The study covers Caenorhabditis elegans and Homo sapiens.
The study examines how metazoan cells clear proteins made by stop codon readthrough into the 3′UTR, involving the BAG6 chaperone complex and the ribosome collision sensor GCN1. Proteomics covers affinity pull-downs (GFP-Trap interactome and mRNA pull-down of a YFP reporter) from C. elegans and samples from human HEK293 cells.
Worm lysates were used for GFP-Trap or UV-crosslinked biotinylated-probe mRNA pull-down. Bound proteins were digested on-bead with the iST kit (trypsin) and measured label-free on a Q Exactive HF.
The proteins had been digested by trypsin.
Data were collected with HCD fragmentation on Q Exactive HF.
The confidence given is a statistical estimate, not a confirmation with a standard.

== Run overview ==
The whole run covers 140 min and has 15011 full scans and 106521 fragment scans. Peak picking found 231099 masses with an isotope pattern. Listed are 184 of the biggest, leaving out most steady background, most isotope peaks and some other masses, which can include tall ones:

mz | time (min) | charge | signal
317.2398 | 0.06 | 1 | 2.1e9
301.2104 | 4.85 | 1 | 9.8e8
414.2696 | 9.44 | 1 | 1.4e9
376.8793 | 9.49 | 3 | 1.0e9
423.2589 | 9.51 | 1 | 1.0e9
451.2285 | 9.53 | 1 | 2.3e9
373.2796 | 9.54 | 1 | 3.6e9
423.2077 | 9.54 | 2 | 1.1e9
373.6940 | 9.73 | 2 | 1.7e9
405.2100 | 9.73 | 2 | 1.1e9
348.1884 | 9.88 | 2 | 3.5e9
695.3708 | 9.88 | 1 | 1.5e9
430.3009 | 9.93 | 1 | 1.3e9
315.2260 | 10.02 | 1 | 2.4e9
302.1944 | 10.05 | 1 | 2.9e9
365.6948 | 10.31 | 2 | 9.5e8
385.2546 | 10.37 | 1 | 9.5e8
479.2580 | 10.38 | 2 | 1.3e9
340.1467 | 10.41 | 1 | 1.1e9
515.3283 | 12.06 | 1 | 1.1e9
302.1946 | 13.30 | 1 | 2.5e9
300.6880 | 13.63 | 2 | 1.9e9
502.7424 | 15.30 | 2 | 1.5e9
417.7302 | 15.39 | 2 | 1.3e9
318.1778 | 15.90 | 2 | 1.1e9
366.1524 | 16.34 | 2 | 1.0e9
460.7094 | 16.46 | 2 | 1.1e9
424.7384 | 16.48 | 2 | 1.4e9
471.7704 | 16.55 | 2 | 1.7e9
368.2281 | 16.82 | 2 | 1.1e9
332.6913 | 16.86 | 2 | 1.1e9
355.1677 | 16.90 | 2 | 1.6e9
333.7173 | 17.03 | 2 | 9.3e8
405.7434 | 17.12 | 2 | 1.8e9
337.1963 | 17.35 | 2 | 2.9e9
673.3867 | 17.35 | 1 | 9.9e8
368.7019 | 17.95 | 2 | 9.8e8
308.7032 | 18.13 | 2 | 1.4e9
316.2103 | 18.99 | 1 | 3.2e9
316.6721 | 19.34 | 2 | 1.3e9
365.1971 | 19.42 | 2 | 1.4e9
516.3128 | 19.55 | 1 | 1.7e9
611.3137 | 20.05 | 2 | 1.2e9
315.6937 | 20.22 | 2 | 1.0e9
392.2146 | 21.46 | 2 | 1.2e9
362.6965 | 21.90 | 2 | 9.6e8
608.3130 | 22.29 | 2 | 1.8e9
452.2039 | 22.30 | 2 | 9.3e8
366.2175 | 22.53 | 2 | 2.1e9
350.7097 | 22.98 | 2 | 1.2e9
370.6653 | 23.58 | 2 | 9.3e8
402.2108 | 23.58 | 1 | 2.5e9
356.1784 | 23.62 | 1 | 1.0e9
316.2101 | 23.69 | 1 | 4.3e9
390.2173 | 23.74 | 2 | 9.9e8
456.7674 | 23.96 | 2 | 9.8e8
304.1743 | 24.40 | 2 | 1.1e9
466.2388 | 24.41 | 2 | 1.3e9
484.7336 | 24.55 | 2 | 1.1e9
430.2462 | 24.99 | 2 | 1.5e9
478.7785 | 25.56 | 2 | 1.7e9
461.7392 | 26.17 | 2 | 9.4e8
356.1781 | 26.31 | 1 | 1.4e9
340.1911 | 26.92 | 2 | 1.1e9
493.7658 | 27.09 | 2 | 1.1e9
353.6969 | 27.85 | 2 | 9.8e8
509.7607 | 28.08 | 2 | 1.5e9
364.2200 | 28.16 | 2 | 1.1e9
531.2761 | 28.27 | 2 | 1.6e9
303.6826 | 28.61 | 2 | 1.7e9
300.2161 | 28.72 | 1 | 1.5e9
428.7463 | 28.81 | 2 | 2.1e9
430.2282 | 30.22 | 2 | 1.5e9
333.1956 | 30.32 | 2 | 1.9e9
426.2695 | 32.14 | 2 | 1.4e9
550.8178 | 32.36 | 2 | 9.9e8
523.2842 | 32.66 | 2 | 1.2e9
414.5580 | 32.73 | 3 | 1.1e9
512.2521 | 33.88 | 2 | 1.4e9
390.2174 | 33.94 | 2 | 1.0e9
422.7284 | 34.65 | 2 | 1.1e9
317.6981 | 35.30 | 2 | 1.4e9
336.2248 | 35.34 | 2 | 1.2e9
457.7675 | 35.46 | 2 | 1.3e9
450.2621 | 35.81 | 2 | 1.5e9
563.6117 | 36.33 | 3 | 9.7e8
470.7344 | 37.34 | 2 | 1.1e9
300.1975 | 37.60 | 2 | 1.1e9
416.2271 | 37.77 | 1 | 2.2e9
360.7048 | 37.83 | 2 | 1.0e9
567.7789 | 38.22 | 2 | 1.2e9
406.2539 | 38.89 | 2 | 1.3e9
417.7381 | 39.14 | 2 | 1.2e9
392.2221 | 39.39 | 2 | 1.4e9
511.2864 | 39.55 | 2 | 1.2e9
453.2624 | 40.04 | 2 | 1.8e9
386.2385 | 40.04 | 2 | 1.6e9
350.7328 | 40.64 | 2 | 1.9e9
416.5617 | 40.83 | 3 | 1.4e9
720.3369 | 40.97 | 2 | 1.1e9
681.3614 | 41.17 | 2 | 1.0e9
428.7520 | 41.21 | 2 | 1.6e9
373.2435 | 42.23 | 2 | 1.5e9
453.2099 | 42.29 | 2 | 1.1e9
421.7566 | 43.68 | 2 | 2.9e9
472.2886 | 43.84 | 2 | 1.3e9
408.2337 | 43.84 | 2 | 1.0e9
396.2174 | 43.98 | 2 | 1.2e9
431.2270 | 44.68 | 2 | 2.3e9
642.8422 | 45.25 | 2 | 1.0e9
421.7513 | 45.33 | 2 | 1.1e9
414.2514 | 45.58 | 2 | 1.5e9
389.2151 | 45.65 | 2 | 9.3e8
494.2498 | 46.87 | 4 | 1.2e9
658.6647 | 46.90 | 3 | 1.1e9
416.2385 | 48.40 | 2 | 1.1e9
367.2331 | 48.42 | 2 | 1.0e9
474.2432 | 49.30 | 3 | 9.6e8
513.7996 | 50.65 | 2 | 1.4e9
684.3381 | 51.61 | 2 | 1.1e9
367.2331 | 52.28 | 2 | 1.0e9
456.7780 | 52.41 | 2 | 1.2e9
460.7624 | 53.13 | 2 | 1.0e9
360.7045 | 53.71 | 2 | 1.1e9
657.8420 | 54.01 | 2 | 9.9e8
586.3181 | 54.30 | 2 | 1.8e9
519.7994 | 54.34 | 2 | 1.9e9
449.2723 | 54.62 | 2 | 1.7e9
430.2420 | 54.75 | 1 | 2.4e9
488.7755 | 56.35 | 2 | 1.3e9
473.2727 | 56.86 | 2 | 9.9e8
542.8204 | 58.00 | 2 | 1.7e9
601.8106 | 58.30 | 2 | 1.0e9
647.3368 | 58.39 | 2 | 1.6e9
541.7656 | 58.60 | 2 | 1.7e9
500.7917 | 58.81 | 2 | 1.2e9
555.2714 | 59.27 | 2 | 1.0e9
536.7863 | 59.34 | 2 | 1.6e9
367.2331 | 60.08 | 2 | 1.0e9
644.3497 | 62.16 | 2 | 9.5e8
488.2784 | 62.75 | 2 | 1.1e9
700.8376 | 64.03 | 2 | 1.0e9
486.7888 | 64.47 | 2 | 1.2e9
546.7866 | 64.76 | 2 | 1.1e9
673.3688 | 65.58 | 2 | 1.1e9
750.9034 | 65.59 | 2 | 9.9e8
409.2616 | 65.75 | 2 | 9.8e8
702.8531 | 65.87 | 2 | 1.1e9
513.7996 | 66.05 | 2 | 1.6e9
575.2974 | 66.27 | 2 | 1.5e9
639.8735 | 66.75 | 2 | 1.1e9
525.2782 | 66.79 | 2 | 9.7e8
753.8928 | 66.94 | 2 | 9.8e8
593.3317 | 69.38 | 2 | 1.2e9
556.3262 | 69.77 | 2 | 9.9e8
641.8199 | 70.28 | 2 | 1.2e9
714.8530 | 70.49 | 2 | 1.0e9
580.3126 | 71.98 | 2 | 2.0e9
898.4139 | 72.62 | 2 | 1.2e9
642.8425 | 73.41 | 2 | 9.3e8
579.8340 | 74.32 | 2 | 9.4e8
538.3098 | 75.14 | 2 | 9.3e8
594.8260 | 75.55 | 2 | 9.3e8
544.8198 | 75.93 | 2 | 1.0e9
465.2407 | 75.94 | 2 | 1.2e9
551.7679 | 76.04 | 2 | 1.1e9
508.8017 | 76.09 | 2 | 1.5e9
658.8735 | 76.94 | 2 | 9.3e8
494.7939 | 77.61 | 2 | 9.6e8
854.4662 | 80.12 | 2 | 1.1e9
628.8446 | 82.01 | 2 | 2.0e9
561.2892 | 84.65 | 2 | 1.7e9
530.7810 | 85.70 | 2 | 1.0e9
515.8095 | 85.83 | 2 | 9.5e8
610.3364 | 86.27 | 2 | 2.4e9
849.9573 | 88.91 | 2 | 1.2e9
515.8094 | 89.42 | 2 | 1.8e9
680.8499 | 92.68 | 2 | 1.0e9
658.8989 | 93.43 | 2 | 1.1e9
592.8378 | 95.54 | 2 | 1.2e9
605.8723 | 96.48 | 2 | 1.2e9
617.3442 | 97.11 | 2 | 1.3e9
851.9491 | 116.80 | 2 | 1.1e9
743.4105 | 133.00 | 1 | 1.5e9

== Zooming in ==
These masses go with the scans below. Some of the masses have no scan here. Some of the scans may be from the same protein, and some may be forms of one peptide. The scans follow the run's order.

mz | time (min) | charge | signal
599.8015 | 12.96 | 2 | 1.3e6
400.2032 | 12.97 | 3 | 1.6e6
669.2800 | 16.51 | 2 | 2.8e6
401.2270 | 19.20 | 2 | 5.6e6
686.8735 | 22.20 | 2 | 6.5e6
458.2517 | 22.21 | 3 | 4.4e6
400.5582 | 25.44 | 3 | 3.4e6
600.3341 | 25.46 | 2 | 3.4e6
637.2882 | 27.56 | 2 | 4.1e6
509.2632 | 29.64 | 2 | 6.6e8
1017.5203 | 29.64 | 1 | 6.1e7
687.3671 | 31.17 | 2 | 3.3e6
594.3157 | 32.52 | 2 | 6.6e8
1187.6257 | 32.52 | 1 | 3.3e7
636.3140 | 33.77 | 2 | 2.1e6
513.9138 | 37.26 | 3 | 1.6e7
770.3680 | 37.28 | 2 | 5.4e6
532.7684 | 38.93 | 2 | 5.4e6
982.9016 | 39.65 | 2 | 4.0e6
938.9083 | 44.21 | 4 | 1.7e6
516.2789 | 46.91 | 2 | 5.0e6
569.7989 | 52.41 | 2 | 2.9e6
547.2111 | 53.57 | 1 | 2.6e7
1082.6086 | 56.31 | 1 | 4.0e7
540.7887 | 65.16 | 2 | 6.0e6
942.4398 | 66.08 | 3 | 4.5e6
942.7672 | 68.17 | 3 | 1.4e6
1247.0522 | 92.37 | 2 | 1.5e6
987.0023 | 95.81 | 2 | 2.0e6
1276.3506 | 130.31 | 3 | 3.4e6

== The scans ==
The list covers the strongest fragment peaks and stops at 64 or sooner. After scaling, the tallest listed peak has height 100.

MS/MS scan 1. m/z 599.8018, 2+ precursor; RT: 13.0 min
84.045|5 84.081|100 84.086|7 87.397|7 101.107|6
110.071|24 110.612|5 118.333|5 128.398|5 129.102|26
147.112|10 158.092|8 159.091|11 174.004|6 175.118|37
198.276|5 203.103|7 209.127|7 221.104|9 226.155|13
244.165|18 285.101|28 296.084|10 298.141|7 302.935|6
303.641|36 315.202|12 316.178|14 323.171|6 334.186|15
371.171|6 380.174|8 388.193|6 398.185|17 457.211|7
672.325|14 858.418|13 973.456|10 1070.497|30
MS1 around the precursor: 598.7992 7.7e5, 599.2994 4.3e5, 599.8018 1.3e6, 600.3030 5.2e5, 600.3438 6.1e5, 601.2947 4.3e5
Identified fragments: 84.081 [immonium K-NH3], 101.107 [a1], 110.071 [immonium H], 158.092 [y1-NH3], 175.118 [y1], 209.127 [b2-NH3], 226.155 [b2], 323.171 [b3-H2O], 672.325 [y5], 858.418 [y7], 973.456 [y8], 1070.497 [y9]
Candidates, best first:
1. KPDSVSLHC[Carbamidomethyl]R 99%

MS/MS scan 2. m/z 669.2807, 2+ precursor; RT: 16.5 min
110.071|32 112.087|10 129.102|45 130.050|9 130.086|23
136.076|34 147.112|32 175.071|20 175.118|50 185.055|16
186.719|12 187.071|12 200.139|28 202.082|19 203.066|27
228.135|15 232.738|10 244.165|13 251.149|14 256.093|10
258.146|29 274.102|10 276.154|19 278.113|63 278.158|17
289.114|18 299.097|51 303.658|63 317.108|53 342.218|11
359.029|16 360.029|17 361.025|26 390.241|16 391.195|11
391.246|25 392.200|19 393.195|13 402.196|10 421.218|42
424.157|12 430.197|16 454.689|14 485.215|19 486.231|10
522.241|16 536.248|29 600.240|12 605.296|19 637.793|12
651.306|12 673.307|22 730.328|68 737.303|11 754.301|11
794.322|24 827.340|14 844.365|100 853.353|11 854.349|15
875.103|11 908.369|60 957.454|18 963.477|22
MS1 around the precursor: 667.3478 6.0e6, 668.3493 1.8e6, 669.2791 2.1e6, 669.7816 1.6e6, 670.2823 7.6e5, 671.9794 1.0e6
Identified fragments: 110.071 [immonium H], 112.087 [immonium R-NH3], 136.076 [immonium Y], 175.071 [a2], 175.118 [y1], 185.055 [b2-H2O], 203.066 [b2], 289.114 [a3], 299.097 [b3-H2O], 317.108 [b3], 402.196 [a4], 421.218 [y3-CH4SO], 424.157 [internal NGHD], 430.197 [b4], 454.689 [y7++], 485.215 [y3], 536.248 [y4-CH4SO], 600.240 [y4], 673.307 [y5-CH4SO], 730.328 [y6-CH4SO], 737.303 [y5], 794.322 [y6], 844.365 [y7-CH4SO], 853.353 [b8], 908.369 [y7], 957.454 [y8-CH4SO]
Candidates, best first:
1. DSNINGHDYM[Oxidation]R 99%

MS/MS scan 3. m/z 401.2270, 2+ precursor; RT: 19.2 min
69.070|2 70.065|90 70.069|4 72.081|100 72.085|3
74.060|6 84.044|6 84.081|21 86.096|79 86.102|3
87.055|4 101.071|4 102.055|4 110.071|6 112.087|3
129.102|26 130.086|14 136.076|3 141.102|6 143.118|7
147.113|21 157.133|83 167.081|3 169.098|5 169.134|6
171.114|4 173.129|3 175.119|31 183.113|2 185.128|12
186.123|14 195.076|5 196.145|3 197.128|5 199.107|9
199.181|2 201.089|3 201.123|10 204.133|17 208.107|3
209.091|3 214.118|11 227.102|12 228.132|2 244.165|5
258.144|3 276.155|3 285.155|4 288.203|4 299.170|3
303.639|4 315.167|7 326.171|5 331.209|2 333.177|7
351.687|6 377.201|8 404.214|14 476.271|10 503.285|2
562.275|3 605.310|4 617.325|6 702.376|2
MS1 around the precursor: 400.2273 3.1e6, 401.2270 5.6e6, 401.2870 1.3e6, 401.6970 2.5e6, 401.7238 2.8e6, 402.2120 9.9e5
Identified fragments: 72.081 [immonium V], 84.044 [immonium E-H2O], 84.081 [immonium K-NH3], 86.096 [immonium L/I], 87.055 [immonium N], 102.055 [immonium E], 129.102 [y1-H2O], 130.086 [y1-NH3], 143.118 [internal VA-CO], 147.113 [y1], 157.133 [a2], 171.114 [internal VA], 185.128 [b2], 186.123 [y2-H2O], 201.089 [internal AE], 204.133 [y2], 214.118 [internal NV], 228.132 [internal IN], 285.155 [internal NVA], 299.170 [b3], 315.167 [y3-H2O], 333.177 [y3], 404.214 [y4], 503.285 [y5], 617.325 [y6]
Candidates, best first:
1. AINVAEGK 99%

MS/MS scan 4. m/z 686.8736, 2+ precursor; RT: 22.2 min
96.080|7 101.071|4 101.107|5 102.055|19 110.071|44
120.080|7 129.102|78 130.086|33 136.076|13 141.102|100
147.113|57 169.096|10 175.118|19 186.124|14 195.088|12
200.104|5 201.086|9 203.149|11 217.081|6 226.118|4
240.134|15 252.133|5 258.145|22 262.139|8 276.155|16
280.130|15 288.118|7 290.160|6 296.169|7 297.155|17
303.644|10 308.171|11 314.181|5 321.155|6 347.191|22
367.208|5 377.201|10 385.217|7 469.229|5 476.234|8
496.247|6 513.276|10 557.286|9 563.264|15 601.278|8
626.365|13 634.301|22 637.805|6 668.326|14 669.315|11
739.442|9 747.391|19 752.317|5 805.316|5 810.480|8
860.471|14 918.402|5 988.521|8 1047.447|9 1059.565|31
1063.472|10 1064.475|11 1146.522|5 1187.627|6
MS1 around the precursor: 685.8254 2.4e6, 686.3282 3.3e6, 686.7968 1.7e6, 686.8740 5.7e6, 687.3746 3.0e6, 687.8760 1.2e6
Identified fragments: 101.071 [immonium Q], 101.107 [immonium K], 102.055 [immonium E], 129.102 [y1-H2O], 130.086 [y1-NH3], 147.113 [y1], 258.145 [y2-H2O], 276.155 [y2], 288.118 [internal ASE], 296.169 [b2-H2O], 297.155 [b2-NH3], 314.181 [b2], 347.191 [y3], 367.208 [b3-H2O], 385.217 [b3], 476.234 [y4], 496.247 [b4-NH3], 513.276 [b4], 563.264 [y5], 626.365 [b5], 634.301 [y6], 739.442 [b6], 747.391 [y7], 810.480 [b7], 860.471 [y8], 988.521 [y9], 1059.565 [y10], 1187.627 [y11]
Candidates, best first:
1. K[Carbamidomethyl]QAQILASEAEK 50%
2. [Carbamidomethyl]-KQAQILASEAEK 40%

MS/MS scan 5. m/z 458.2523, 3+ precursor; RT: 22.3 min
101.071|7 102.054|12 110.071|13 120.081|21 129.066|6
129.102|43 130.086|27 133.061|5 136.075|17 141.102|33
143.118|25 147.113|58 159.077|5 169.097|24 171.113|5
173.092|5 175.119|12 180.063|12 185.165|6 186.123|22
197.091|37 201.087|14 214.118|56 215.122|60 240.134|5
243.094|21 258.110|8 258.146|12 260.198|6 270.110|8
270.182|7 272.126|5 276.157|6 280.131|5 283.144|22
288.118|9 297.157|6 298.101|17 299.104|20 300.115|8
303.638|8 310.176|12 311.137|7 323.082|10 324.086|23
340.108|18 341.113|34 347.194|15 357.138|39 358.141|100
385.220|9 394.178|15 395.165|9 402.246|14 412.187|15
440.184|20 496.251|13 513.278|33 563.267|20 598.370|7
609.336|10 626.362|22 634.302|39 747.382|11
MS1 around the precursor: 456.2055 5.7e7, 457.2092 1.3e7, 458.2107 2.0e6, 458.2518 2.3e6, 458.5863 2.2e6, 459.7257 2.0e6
Identified fragments: 101.071 [immonium Q], 102.054 [immonium E], 129.102 [y1-H2O], 130.086 [y1-NH3], 147.113 [y1], 258.146 [y2-H2O], 270.110 [internal ASE-H2O], 276.157 [y2], 288.118 [internal ASE], 297.157 [b2-NH3], 347.194 [y3], 385.220 [b3], 496.251 [b4-NH3], 513.278 [b4], 563.267 [y5], 598.370 [a5], 609.336 [b5-NH3], 626.362 [b5], 634.302 [y6], 747.382 [y7]
Candidates, best first:
1. K[Carbamidomethyl]QAQILASEAEK 75%
2. [Carbamidomethyl]-KQAQILASEAEK 15%

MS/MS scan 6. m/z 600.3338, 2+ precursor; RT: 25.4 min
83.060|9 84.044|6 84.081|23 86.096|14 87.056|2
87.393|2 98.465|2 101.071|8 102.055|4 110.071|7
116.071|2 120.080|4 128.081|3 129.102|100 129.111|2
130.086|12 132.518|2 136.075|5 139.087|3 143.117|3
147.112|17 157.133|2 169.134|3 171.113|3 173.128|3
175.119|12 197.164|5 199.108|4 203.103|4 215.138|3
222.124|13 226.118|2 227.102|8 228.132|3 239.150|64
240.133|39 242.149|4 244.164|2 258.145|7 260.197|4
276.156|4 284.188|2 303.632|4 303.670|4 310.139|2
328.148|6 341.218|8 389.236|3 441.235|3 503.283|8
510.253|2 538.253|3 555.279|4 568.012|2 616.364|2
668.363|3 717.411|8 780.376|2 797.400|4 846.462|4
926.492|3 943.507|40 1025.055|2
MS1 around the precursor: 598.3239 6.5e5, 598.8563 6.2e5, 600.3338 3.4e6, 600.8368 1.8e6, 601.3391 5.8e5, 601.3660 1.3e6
Identified fragments: 84.044 [immonium E-H2O], 84.081 [immonium K-NH3], 86.096 [immonium L/I], 87.056 [immonium N], 101.071 [a1], 102.055 [immonium E], 129.102 [y1-H2O], 130.086 [y1-NH3], 147.112 [y1], 199.108 [internal PE-CO], 215.138 [internal TL], 227.102 [internal PE], 228.132 [internal LN], 239.150 [b2-H2O], 240.133 [b2-NH3], 258.145 [y2-H2O], 276.156 [y2], 310.139 [internal PET-H2O], 328.148 [internal PET], 341.218 [internal LNL], 389.236 [y3], 441.235 [internal PETL], 503.283 [y4], 555.279 [internal PETLN], 616.364 [y5], 668.363 [internal PETLNL], 717.411 [y6], 846.462 [y7], 926.492 [y8-NH3], 943.507 [y8]
Candidates, best first:
1. QKPETLNLEK 99%

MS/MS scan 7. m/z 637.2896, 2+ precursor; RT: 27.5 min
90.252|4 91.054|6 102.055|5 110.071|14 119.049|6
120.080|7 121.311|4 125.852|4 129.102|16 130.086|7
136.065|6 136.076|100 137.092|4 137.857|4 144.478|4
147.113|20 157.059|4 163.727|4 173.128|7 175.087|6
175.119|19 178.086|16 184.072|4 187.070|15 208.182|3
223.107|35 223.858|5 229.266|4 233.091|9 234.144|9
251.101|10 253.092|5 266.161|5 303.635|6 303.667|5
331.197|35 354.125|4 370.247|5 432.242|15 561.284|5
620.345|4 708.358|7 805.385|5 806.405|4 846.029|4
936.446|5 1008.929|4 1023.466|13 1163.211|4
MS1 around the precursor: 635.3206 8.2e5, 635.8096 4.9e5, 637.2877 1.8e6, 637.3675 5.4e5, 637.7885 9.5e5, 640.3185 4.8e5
Identified fragments: 102.055 [immonium E], 120.080 [immonium F], 129.102 [y1-H2O], 130.086 [y1-NH3], 136.076 [immonium Y], 147.113 [y1], 223.107 [a2], 233.091 [b2-H2O], 234.144 [y2], 251.101 [b2], 331.197 [y3], 432.242 [y4], 561.284 [y5], 708.358 [y6], 805.385 [y7-NH3], 936.446 [y9], 1023.466 [y10]
Candidates, best first:
1. YSSGGNFETPSK 99%

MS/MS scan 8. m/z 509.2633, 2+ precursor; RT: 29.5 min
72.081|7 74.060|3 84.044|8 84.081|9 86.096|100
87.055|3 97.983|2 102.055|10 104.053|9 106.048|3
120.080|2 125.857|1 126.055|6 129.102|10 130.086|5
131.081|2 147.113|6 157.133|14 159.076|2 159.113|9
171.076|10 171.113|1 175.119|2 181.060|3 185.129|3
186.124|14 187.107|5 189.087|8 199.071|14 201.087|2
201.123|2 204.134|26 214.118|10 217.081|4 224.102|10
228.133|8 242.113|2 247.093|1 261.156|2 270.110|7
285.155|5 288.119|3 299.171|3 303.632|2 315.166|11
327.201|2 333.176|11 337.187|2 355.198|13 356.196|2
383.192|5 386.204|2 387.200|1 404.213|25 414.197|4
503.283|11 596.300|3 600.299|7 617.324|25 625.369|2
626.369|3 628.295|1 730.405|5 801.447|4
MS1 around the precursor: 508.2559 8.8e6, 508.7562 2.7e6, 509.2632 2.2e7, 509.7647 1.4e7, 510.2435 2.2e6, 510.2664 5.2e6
Against scan 3, this peptide measures about 216.07 Da heavier. The peaks in common include that scan's y1, y2, y3, y4, y5 and y6.
Identified fragments: 72.081 [immonium V], 84.044 [immonium E-H2O], 84.081 [immonium K-NH3], 86.096 [immonium L/I], 87.055 [immonium N], 102.055 [a1], 129.102 [y1-H2O], 130.086 [y1-NH3], 131.081 [internal SA-CO], 147.113 [y1], 157.133 [internal AI-CO], 159.076 [internal SA], 171.113 [internal VA], 185.129 [internal AI], 186.124 [y2-H2O], 187.107 [y2-NH3], 189.087 [a2], 199.071 [b2-H2O], 201.087 [internal AE], 204.134 [y2], 214.118 [internal NV], 217.081 [b2], 228.133 [internal IN], 270.110 [b3-H2O], 285.155 [internal NVA], 288.119 [b3], 299.171 [internal AIN], 315.166 [y3-H2O], 327.201 [internal INV], 333.176 [y3], 383.192 [b4-H2O], 386.204 [y4-H2O], 404.213 [y4], 414.197 [internal NVAE], 503.283 [y5], 596.300 [b6-H2O], 600.299 [y6-NH3], 617.324 [y6], 730.405 [y7], 801.447 [y8]
Candidates, best first:
1. ESAINVAEGK 99%

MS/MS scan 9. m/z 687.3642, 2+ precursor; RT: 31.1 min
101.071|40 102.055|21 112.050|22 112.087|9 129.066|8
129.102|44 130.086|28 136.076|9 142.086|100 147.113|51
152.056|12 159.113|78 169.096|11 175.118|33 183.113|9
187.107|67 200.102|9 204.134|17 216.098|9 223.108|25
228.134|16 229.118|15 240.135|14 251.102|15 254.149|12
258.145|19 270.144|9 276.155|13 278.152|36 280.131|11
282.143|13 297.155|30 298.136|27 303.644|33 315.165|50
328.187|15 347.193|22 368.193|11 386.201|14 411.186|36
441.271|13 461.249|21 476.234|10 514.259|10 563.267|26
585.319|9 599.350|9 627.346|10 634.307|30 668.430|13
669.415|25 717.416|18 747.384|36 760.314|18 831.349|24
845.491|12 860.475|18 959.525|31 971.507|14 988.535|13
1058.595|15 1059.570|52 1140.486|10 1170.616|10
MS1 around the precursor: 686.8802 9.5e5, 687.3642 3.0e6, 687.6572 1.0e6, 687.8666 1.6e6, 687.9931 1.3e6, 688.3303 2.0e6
Identified fragments: 101.071 [immonium Q], 102.055 [immonium E], 129.102 [y1-H2O], 130.086 [y1-NH3], 147.113 [y1], 159.113 [a1], 258.145 [y2-H2O], 276.155 [y2], 297.155 [b2-H2O], 298.136 [b2-NH3], 315.165 [b2], 347.193 [y3], 368.193 [b3-H2O], 386.201 [b3], 476.234 [y4], 514.259 [b4], 563.267 [y5], 585.319 [y11-H2O++], 599.350 [a5], 627.346 [b5], 634.307 [y6], 747.384 [y7], 860.475 [y8], 971.507 [y9-NH3], 988.535 [y9], 1059.570 [y10], 1170.616 [y11-NH3]
Candidates, best first:
1. K[Carboxymethyl]QAQILASEAEK 75%

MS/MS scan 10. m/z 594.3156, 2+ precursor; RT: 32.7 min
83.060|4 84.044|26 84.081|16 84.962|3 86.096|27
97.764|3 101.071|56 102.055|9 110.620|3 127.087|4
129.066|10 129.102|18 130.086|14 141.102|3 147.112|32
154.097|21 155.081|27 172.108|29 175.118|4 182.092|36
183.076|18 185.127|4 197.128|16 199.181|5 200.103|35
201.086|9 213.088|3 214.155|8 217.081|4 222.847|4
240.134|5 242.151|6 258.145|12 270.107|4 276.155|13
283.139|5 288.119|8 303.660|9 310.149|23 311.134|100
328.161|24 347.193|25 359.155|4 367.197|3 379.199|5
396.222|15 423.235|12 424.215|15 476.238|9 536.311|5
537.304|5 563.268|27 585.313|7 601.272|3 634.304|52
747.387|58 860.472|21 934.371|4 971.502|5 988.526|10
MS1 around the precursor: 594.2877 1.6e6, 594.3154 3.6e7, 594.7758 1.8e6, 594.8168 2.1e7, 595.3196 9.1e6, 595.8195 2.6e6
Identified fragments: 84.044 [immonium E-H2O], 84.081 [immonium K-NH3], 86.096 [immonium L/I], 101.071 [a1], 102.055 [immonium E], 129.102 [y1-H2O], 130.086 [y1-NH3], 147.112 [y1], 172.108 [a2], 182.092 [b2-H2O], 183.076 [b2-NH3], 185.127 [internal LA], 200.103 [b2], 201.086 [internal EA], 214.155 [internal QI-CO], 217.081 [internal SE], 242.151 [internal QI], 258.145 [y2-H2O], 270.107 [internal ASE-H2O], 276.155 [y2], 288.119 [internal ASE], 310.149 [b3-H2O], 311.134 [b3-NH3], 328.161 [b3], 347.193 [y3], 359.155 [internal ASEA], 423.235 [b4-H2O], 424.215 [b4-NH3], 476.238 [y4], 537.304 [b5-NH3], 563.268 [y5], 585.313 [p-H2O++], 634.304 [y6], 747.387 [y7], 860.472 [y8], 971.502 [y9-NH3], 988.526 [y9]
Candidates, best first:
1. QAQILASEAEK 99%

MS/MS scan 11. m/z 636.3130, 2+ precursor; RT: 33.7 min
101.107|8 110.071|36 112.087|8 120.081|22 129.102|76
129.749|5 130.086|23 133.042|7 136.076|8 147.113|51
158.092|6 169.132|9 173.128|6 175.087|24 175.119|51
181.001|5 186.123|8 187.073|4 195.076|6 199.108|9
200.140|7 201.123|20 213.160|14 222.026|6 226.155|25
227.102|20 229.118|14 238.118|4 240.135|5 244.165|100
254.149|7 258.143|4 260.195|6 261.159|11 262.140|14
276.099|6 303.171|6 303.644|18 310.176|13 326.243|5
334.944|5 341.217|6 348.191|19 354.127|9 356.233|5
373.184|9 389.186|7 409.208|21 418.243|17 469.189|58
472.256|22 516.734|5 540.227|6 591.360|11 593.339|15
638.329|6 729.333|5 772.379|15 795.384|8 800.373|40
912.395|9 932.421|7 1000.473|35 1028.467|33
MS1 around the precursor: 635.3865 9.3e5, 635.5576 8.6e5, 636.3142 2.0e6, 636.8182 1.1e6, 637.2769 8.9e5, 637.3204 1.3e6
Identified fragments: 101.107 [immonium K], 112.087 [immonium R-NH3], 129.102 [y1-H2O], 130.086 [y1-NH3], 133.042 [immonium C(cam)], 147.113 [y1], 226.155 [y2-H2O], 244.165 [y2], 373.184 [b3], 472.256 [b4], 729.333 [b6], 772.379 [a7], 800.373 [b7], 1000.473 [a9], 1028.467 [b9]
Candidates, best first:
1. RSEVPC[Carbamidomethyl]APMPK 99%

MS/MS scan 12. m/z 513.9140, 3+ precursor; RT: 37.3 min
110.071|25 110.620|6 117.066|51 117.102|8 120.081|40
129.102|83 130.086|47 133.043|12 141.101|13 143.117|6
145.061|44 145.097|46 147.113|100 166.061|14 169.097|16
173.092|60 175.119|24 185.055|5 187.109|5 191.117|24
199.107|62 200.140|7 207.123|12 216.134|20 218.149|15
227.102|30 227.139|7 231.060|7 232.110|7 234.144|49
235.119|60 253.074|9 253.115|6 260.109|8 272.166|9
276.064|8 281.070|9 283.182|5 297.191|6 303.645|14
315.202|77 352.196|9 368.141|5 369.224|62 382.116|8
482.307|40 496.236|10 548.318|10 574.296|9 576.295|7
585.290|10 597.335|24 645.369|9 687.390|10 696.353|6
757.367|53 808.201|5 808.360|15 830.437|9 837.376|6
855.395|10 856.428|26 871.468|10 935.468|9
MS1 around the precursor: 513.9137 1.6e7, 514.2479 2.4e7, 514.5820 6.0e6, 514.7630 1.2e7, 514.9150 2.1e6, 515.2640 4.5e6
Identified fragments: 110.071 [immonium H], 117.066 [a2], 129.102 [y1-H2O], 130.086 [y1-NH3], 133.043 [immonium C(cam)], 145.061 [b2], 147.113 [y1], 200.140 [y2-H2O], 218.149 [y2], 297.191 [y3-H2O], 315.202 [y3], 574.296 [y5], 585.290 [y10++], 687.390 [y6], 871.468 [y8-CH4SO], 935.468 [y8]
Candidates, best first:
1. GSPEPHTM[Oxidation]IC[Carbamidomethyl]VPAK 99%
Likely interfering peptide: TAVC[Carbamidomethyl]DIPPR, 2+, precursor 514.76. Ions: 173.092 [b2], 175.119 [y1], 369.224 [y3], 482.307 [y4], 597.335 [y5], 757.367 [y6], 856.428 [y7]

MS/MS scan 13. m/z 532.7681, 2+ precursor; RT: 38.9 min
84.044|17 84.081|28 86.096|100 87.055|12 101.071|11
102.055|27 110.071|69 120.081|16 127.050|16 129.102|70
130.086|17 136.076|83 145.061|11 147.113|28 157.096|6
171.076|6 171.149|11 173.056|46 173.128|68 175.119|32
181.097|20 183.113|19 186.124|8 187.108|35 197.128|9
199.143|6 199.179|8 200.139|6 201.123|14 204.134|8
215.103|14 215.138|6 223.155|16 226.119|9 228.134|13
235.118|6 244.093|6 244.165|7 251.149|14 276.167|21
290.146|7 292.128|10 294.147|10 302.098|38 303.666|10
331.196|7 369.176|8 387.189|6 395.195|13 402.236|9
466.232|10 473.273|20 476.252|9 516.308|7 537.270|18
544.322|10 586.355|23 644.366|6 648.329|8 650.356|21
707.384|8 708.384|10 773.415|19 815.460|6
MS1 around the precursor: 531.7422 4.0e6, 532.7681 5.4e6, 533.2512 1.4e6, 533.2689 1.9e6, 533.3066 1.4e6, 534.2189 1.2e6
Identified fragments: 84.044 [immonium E-H2O], 84.081 [immonium K-NH3], 86.096 [immonium L/I], 102.055 [immonium E], 129.102 [y1-H2O], 130.086 [y1-NH3], 145.061 [a2], 147.113 [y1], 173.056 [b2], 294.147 [y2], 302.098 [b3], 331.196 [y3-CH4SO], 395.195 [y3], 402.236 [y4-CH4SO], 466.232 [y4], 473.273 [y5-CH4SO], 537.270 [y5], 586.355 [y6-CH4SO], 650.356 [y6]
Candidates, best first:
1. GDEILAATM[Oxidation]K 99%

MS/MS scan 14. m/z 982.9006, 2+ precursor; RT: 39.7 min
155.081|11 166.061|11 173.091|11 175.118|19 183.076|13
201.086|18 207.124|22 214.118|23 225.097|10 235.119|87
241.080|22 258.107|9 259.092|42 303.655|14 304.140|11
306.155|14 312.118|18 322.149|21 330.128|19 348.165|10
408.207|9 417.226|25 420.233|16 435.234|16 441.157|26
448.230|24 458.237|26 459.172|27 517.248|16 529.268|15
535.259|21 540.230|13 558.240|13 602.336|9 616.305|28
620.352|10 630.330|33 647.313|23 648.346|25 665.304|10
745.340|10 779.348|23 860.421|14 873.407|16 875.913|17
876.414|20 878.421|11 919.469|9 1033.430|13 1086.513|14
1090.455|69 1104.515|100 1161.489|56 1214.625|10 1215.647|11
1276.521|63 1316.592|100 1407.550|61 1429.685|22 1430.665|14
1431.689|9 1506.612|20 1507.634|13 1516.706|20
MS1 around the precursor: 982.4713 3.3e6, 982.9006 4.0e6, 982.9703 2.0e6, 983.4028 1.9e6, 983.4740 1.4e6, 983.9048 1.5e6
Identified fragments: 173.091 [a2], 175.118 [y1], 183.076 [b2-H2O], 201.086 [b2], 312.118 [b3-H2O], 330.128 [b3], 441.157 [b4-H2O], 458.237 [y4], 459.172 [b4], 529.268 [y5], 540.230 [b5-H2O], 558.240 [b5], 616.305 [y6], 745.340 [y7], 873.407 [y8], 1033.430 [y9], 1090.455 [y10], 1161.489 [y11], 1276.521 [y12], 1407.550 [y13], 1506.612 [y14]
Candidates, best first:
1. EAEEVMDAGC[Carbamidomethyl]QESAGPER 99%

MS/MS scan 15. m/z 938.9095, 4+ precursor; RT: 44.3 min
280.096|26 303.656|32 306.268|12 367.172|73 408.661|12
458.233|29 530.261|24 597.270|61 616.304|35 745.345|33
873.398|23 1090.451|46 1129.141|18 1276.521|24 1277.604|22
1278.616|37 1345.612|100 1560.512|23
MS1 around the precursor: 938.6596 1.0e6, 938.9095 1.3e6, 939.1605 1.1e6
Identified fragments: 367.172 [b3], 458.233 [y4], 616.304 [y6], 745.345 [y7], 873.398 [y8], 1090.451 [y10], 1129.141 [y31+++], 1276.521 [y12]
Candidates, best first:
1. THQPSDEVGTSIEHPREAEEVM[Oxidation]DAGC[Carbamidomethyl]QESAGPER as its M+1 isotope 60%

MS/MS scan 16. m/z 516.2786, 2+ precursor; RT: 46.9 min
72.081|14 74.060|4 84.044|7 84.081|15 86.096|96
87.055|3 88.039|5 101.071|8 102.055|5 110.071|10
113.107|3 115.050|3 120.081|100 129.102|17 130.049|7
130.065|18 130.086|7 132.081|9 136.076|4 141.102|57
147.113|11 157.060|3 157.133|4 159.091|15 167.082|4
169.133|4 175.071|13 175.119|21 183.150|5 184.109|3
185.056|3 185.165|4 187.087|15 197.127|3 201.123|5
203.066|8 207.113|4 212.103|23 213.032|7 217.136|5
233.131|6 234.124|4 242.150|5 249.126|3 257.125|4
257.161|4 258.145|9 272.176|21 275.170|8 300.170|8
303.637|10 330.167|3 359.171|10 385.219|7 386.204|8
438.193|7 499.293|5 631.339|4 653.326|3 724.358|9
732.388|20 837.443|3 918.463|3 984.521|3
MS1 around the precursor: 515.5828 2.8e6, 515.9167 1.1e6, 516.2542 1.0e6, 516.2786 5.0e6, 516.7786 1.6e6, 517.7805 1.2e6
Identified fragments: 74.060 [immonium T], 84.044 [immonium Q-NH3], 84.081 [immonium K-NH3], 86.096 [immonium L/I], 88.039 [immonium D], 101.071 [immonium Q], 129.102 [y1-H2O], 130.086 [y1-NH3], 147.113 [y1], 159.091 [immonium W], 257.161 [y2-H2O], 258.145 [y2-NH3], 272.176 [a2], 275.170 [y2], 300.170 [b2], 330.167 [internal TDI], 385.219 [y3-H2O], 386.204 [y3-NH3], 499.293 [y4-NH3], 631.339 [y5], 732.388 [y6], 918.463 [y7]
Candidates, best first:
1. LWTDIQQK 99%

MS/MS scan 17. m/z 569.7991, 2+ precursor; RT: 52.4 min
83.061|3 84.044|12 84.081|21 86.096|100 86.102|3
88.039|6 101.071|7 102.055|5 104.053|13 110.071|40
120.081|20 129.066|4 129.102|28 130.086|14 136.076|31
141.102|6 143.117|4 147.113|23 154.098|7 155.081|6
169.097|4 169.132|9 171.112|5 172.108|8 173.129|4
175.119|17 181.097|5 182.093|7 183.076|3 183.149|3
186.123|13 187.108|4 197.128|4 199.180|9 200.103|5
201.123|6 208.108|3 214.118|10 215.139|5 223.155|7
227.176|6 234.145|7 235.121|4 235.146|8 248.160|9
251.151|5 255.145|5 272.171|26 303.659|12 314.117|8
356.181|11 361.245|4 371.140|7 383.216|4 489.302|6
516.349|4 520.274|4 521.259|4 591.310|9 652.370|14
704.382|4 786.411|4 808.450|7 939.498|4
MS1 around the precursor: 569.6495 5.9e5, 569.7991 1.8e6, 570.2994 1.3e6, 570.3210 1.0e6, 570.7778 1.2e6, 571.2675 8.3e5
Identified fragments: 84.044 [immonium Q-NH3], 84.081 [immonium K-NH3], 86.096 [immonium L/I], 101.071 [a1], 104.053 [immonium M], 129.066 [internal GA], 129.102 [y1-H2O], 130.086 [y1-NH3], 136.076 [immonium Y], 147.113 [y1], 172.108 [a2], 182.093 [b2-H2O], 183.076 [b2-NH3], 197.128 [internal LT-H2O], 200.103 [b2], 215.139 [internal LT], 248.160 [y2], 314.117 [b3-NH3], 361.245 [y3], 371.140 [b4-NH3], 489.302 [y5], 652.370 [y6], 808.450 [y8], 939.498 [y9]
Candidates, best first:
1. QAMGVYGALTK 99%

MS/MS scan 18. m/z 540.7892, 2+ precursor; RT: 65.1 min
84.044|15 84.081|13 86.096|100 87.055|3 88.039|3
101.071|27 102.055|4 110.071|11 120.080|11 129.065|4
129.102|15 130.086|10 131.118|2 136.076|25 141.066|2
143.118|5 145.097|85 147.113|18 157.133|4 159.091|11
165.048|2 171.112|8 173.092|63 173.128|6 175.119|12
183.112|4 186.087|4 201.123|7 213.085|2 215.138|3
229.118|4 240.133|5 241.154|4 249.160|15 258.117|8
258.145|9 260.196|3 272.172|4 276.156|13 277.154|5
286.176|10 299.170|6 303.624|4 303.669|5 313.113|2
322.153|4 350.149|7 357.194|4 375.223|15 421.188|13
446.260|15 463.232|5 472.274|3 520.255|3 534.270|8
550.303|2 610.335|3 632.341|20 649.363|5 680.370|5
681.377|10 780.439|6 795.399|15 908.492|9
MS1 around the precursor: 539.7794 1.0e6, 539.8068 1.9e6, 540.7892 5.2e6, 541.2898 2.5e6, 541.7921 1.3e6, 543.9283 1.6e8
Identified fragments: 84.044 [immonium E-H2O], 84.081 [immonium K-NH3], 86.096 [immonium L/I], 102.055 [immonium E], 129.102 [y1-H2O], 130.086 [y1-NH3], 136.076 [immonium Y], 143.118 [internal AV-CO], 145.097 [a2], 147.113 [y1], 159.091 [immonium W], 171.112 [internal AV], 173.092 [b2], 201.123 [internal VE-CO], 229.118 [internal VE], 249.160 [internal LY-CO], 258.145 [y2-H2O], 276.156 [y2], 277.154 [internal LY], 286.176 [b3], 322.153 [internal YW-CO], 350.149 [internal YW], 357.194 [internal WAV], 375.223 [y3], 421.188 [internal YWA], 446.260 [y4], 463.232 [internal LYW], 520.255 [internal YWAV], 534.270 [internal ALYW], 632.341 [y5], 795.399 [y6], 908.492 [y7]
Candidates, best first:
1. TALYWAVEK 99%

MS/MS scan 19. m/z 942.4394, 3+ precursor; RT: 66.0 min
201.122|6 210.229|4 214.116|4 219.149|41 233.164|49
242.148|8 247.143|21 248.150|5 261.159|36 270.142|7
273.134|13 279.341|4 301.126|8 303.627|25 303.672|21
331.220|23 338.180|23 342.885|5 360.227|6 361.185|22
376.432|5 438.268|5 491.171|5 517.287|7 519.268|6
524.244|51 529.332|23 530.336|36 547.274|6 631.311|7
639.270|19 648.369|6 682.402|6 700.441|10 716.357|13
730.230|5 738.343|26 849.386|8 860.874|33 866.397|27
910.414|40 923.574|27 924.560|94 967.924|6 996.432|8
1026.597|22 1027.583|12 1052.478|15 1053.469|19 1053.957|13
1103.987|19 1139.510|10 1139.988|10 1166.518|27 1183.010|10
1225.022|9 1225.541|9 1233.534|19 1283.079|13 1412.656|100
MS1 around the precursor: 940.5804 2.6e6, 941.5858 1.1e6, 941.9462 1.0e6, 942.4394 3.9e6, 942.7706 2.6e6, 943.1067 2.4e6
Identified fragments: 233.164 [a2], 261.159 [b2], 331.220 [y2], 360.227 [b3], 517.287 [y4], 631.311 [y11++], 860.874 [y15++], 910.414 [y16++], 967.924 [y17++], 996.432 [y18++], 1053.469 [y19++], 1103.987 [y20++], 1139.510 [y21++], 1183.010 [y22++], 1225.022 [y23-NH3++], 1233.534 [y23++], 1283.079 [y24++]
Candidates, best first:
1. FLVTSATNGDVPC[Carbamidomethyl]SDTTGIQEDADRR 99%

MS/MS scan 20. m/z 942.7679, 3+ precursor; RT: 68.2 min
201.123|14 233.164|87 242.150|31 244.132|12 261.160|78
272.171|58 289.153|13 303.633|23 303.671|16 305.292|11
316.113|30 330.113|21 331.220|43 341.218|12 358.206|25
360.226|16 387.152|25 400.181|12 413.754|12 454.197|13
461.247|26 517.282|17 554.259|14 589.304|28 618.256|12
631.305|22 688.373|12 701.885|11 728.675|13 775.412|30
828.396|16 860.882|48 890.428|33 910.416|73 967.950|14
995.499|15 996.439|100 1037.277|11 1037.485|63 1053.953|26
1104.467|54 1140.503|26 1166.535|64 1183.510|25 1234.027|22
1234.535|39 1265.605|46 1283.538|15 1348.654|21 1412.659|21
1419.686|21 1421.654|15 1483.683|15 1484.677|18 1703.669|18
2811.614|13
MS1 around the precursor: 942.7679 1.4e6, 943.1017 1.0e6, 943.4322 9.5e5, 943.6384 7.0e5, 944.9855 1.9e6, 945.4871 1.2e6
Compared with scan 19, this peptide measures about 0.99 Da heavier. Recurring here: scan 19's b2, b3, y2, y4, y11++, y15++, y16++ and y18++. Shifted by that mass, divided by the ion's charge: that scan's y19++ to 1053.953, y20++ to 1104.467, y22++ to 1183.510, y23++ to 1234.027.
Identified fragments: 233.164 [a2], 261.160 [b2], 316.113 [internal EDA], 331.220 [y2], 360.226 [b3], 387.152 [internal N[Deamidated]GDV], 517.282 [y4], 631.305 [y11++], 860.882 [y15++], 910.416 [y16++], 996.439 [y18++], 1053.953 [y19++], 1104.467 [y20++], 1183.510 [y22++], 1234.027 [y23++], 1234.535 [y23++ isotope]
Candidates, best first:
1. FLVTSATN[Deamidated]GDVPC[Carbamidomethyl]SDTTGIQEDADRR 90%

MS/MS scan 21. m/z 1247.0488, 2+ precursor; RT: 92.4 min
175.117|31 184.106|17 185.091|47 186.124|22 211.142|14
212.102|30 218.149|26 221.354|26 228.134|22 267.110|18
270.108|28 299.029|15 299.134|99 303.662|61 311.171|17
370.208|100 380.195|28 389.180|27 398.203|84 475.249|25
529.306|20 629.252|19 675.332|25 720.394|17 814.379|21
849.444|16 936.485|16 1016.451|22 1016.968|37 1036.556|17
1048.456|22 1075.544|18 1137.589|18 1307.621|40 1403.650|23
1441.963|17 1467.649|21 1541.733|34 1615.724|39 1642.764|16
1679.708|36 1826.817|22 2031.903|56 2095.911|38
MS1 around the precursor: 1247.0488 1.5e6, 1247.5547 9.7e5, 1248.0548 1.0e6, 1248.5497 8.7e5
Identified fragments: 185.091 [b2], 218.149 [y2], 270.108 [internal PGD], 299.134 [b3], 311.171 [internal PNV], 370.208 [a4], 380.195 [b4-H2O], 398.203 [b4], 475.249 [y4], 629.252 [internal PGDFPD], 675.332 [y6], 814.379 [b8], 1016.451 [y19-CH4SO++], 1048.456 [y19++], 1075.544 [y10-CH4SO], 1307.621 [y12], 1403.650 [y13-CH4SO], 1467.649 [y13], 1679.708 [y15], 1826.817 [y16], 2031.903 [y19-CH4SO], 2095.911 [y19]
Candidates, best first:
1. SPNVPGDFPDC[Carbamidomethyl]PAGM[Oxidation]LFAEEQAK 90%

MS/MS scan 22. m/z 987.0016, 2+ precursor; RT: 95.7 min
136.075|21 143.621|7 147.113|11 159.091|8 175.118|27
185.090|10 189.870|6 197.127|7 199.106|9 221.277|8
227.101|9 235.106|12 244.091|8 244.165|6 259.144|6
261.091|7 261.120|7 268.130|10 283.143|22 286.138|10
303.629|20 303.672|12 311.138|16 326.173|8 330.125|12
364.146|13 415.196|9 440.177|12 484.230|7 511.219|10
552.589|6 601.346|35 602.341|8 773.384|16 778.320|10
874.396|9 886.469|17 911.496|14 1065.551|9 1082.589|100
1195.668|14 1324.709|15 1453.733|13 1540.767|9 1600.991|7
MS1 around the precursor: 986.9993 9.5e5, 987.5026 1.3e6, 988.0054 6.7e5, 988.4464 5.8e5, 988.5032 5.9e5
Identified fragments: 175.118 [y1], 185.090 [b2], 197.127 [internal PV], 199.106 [internal PT], 235.106 [internal FS], 268.130 [b3-H2O], 286.138 [b3], 364.146 [internal FSE], 415.196 [b4-H2O], 601.346 [y5], 773.384 [y7], 778.320 [b7], 886.469 [y8], 1065.551 [y10-NH3], 1082.589 [y10], 1195.668 [y11], 1324.709 [y12], 1453.733 [y13], 1540.767 [y14]
Candidates, best first:
1. SPTFSEELPVLGDGQQLR 99%

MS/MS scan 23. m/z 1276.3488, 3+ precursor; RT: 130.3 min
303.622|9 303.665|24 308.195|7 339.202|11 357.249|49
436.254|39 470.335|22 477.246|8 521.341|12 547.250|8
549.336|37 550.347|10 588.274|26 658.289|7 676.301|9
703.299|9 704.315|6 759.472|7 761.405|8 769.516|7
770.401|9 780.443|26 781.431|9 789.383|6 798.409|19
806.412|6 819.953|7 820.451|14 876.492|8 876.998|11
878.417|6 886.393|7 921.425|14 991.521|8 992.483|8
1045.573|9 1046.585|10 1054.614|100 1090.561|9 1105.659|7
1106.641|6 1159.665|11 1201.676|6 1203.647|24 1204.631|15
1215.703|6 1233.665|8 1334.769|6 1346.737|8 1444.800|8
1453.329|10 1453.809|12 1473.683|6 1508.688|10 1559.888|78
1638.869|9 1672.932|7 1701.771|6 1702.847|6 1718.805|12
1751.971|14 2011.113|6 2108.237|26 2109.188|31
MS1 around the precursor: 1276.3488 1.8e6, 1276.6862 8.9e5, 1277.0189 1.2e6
Identified fragments: 308.195 [internal PLP], 339.202 [internal QPL], 357.249 [y3], 436.254 [internal QPLP], 470.335 [y4], 549.336 [internal PPLQI], 588.274 [internal PFGTGQ], 676.301 [b7-NH3], 769.516 [y7], 780.443 [y14++], 789.383 [b8-NH3], 806.412 [b8], 921.425 [b9], 1054.614 [y19++], 1105.659 [y10], 1159.665 [y21++], 1334.769 [y12], 1444.800 [y13-H2O], 1453.329 [y27++], 1508.688 [b15], 1559.888 [y14], 1718.805 [b17], 2108.237 [y19]
Candidates, best first:
1. LSSSFGNLDPFGTGQPLPPLQIPQQTAQHSIVLPLK as its M+1 isotope 70%
2. LSSSFGNLDPFGTGQ[Deamidated]PLPPLQIPQQTAQHSIVLPLK 15%

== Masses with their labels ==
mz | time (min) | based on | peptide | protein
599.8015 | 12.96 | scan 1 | KPDSVSLHC[Carbamidomethyl]R | POP1
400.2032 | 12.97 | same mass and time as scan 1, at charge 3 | KPDSVSLHC[Carbamidomethyl]R | POP1
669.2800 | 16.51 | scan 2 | DSNINGHDYM[Oxidation]R | KIDINS220
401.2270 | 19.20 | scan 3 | AINVAEGK | STOML2
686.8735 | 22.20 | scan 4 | K[Carbamidomethyl]QAQILASEAEK (site uncertain) | STOML2
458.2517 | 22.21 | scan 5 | K[Carbamidomethyl]QAQILASEAEK (site uncertain) | STOML2
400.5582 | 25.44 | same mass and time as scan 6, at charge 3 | QKPETLNLEK | SPICE1
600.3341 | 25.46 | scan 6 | QKPETLNLEK | SPICE1
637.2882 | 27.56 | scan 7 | YSSGGNFETPSK | OCLN
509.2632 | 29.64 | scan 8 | ESAINVAEGK | STOML2
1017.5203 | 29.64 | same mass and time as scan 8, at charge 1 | ESAINVAEGK | STOML2
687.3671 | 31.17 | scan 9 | K[Carboxymethyl]QAQILASEAEK (uncertain) | STOML2, if the peptide is right
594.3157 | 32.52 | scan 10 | QAQILASEAEK | STOML2
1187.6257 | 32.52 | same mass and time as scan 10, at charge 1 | QAQILASEAEK | STOML2
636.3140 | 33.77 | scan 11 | RSEVPC[Carbamidomethyl]APMPK | POP1
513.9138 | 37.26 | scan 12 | GSPEPHTM[Oxidation]IC[Carbamidomethyl]VPAK | POP1
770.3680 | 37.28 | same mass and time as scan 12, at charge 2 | GSPEPHTM[Oxidation]IC[Carbamidomethyl]VPAK | POP1
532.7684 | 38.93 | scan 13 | GDEILAATM[Oxidation]K | PPIL2
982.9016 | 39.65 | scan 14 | EAEEVMDAGC[Carbamidomethyl]QESAGPER | POP1
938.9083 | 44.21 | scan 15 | THQPSDEVGTSIEHPREAEEVM[Oxidation]DAGC[Carbamidomethyl]QESAGPER as its M+1 isotope (uncertain) | POP1, if the peptide is right
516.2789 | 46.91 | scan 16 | LWTDIQQK | SPICE1
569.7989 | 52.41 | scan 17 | QAMGVYGALTK | STOML2
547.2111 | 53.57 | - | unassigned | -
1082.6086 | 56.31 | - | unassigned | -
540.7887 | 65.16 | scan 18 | TALYWAVEK | KIDINS220
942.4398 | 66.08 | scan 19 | FLVTSATNGDVPC[Carbamidomethyl]SDTTGIQEDADRR | KIDINS220
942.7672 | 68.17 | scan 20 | FLVTSATN[Deamidated]GDVPC[Carbamidomethyl]SDTTGIQEDADRR | KIDINS220
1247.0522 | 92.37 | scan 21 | SPNVPGDFPDC[Carbamidomethyl]PAGM[Oxidation]LFAEEQAK | POP1
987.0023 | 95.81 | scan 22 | SPTFSEELPVLGDGQQLR | SPICE1
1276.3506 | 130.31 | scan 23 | LSSSFGNLDPFGTGQPLPPLQIPQQTAQHSIVLPLK as its M+1 isotope (modification uncertain) | SEC31A

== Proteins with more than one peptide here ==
- Scans 1, 11, 12, 14 and 21: 5 peptides of Ribonucleases P/MRP protein subunit POP1 (POP1, Q99575, Homo sapiens). These scans cover residues 473-482, 656-678, 740-750, 768-785 and 867-880 of its 1024 residues. Scan 15 may belong here too.
- Scans 2, 18, 19 and 20: 3 peptides of Kinase D-interacting substrate of 220 kDa (KIDINS220, Q9ULH0, Homo sapiens). These scans cover residues 304-312, 825-835 and 855-880 of its 1771 residues.
- Scans 3, 4, 5, 8, 10 and 17: 5 peptides of Stomatin-like protein 2, mitochondrial (STOML2, Q9UJZ1, Homo sapiens). These scans cover residues 212-233 and 311-321 of its 356 residues. Scan 9 may belong here too.
- Scans 6, 16 and 22: 3 peptides of Spindle and centriole-associated protein 1 (SPICE1, Q8N0Z3, Homo sapiens). These scans cover residues 80-89, 220-227 and 640-657 of its 855 residues.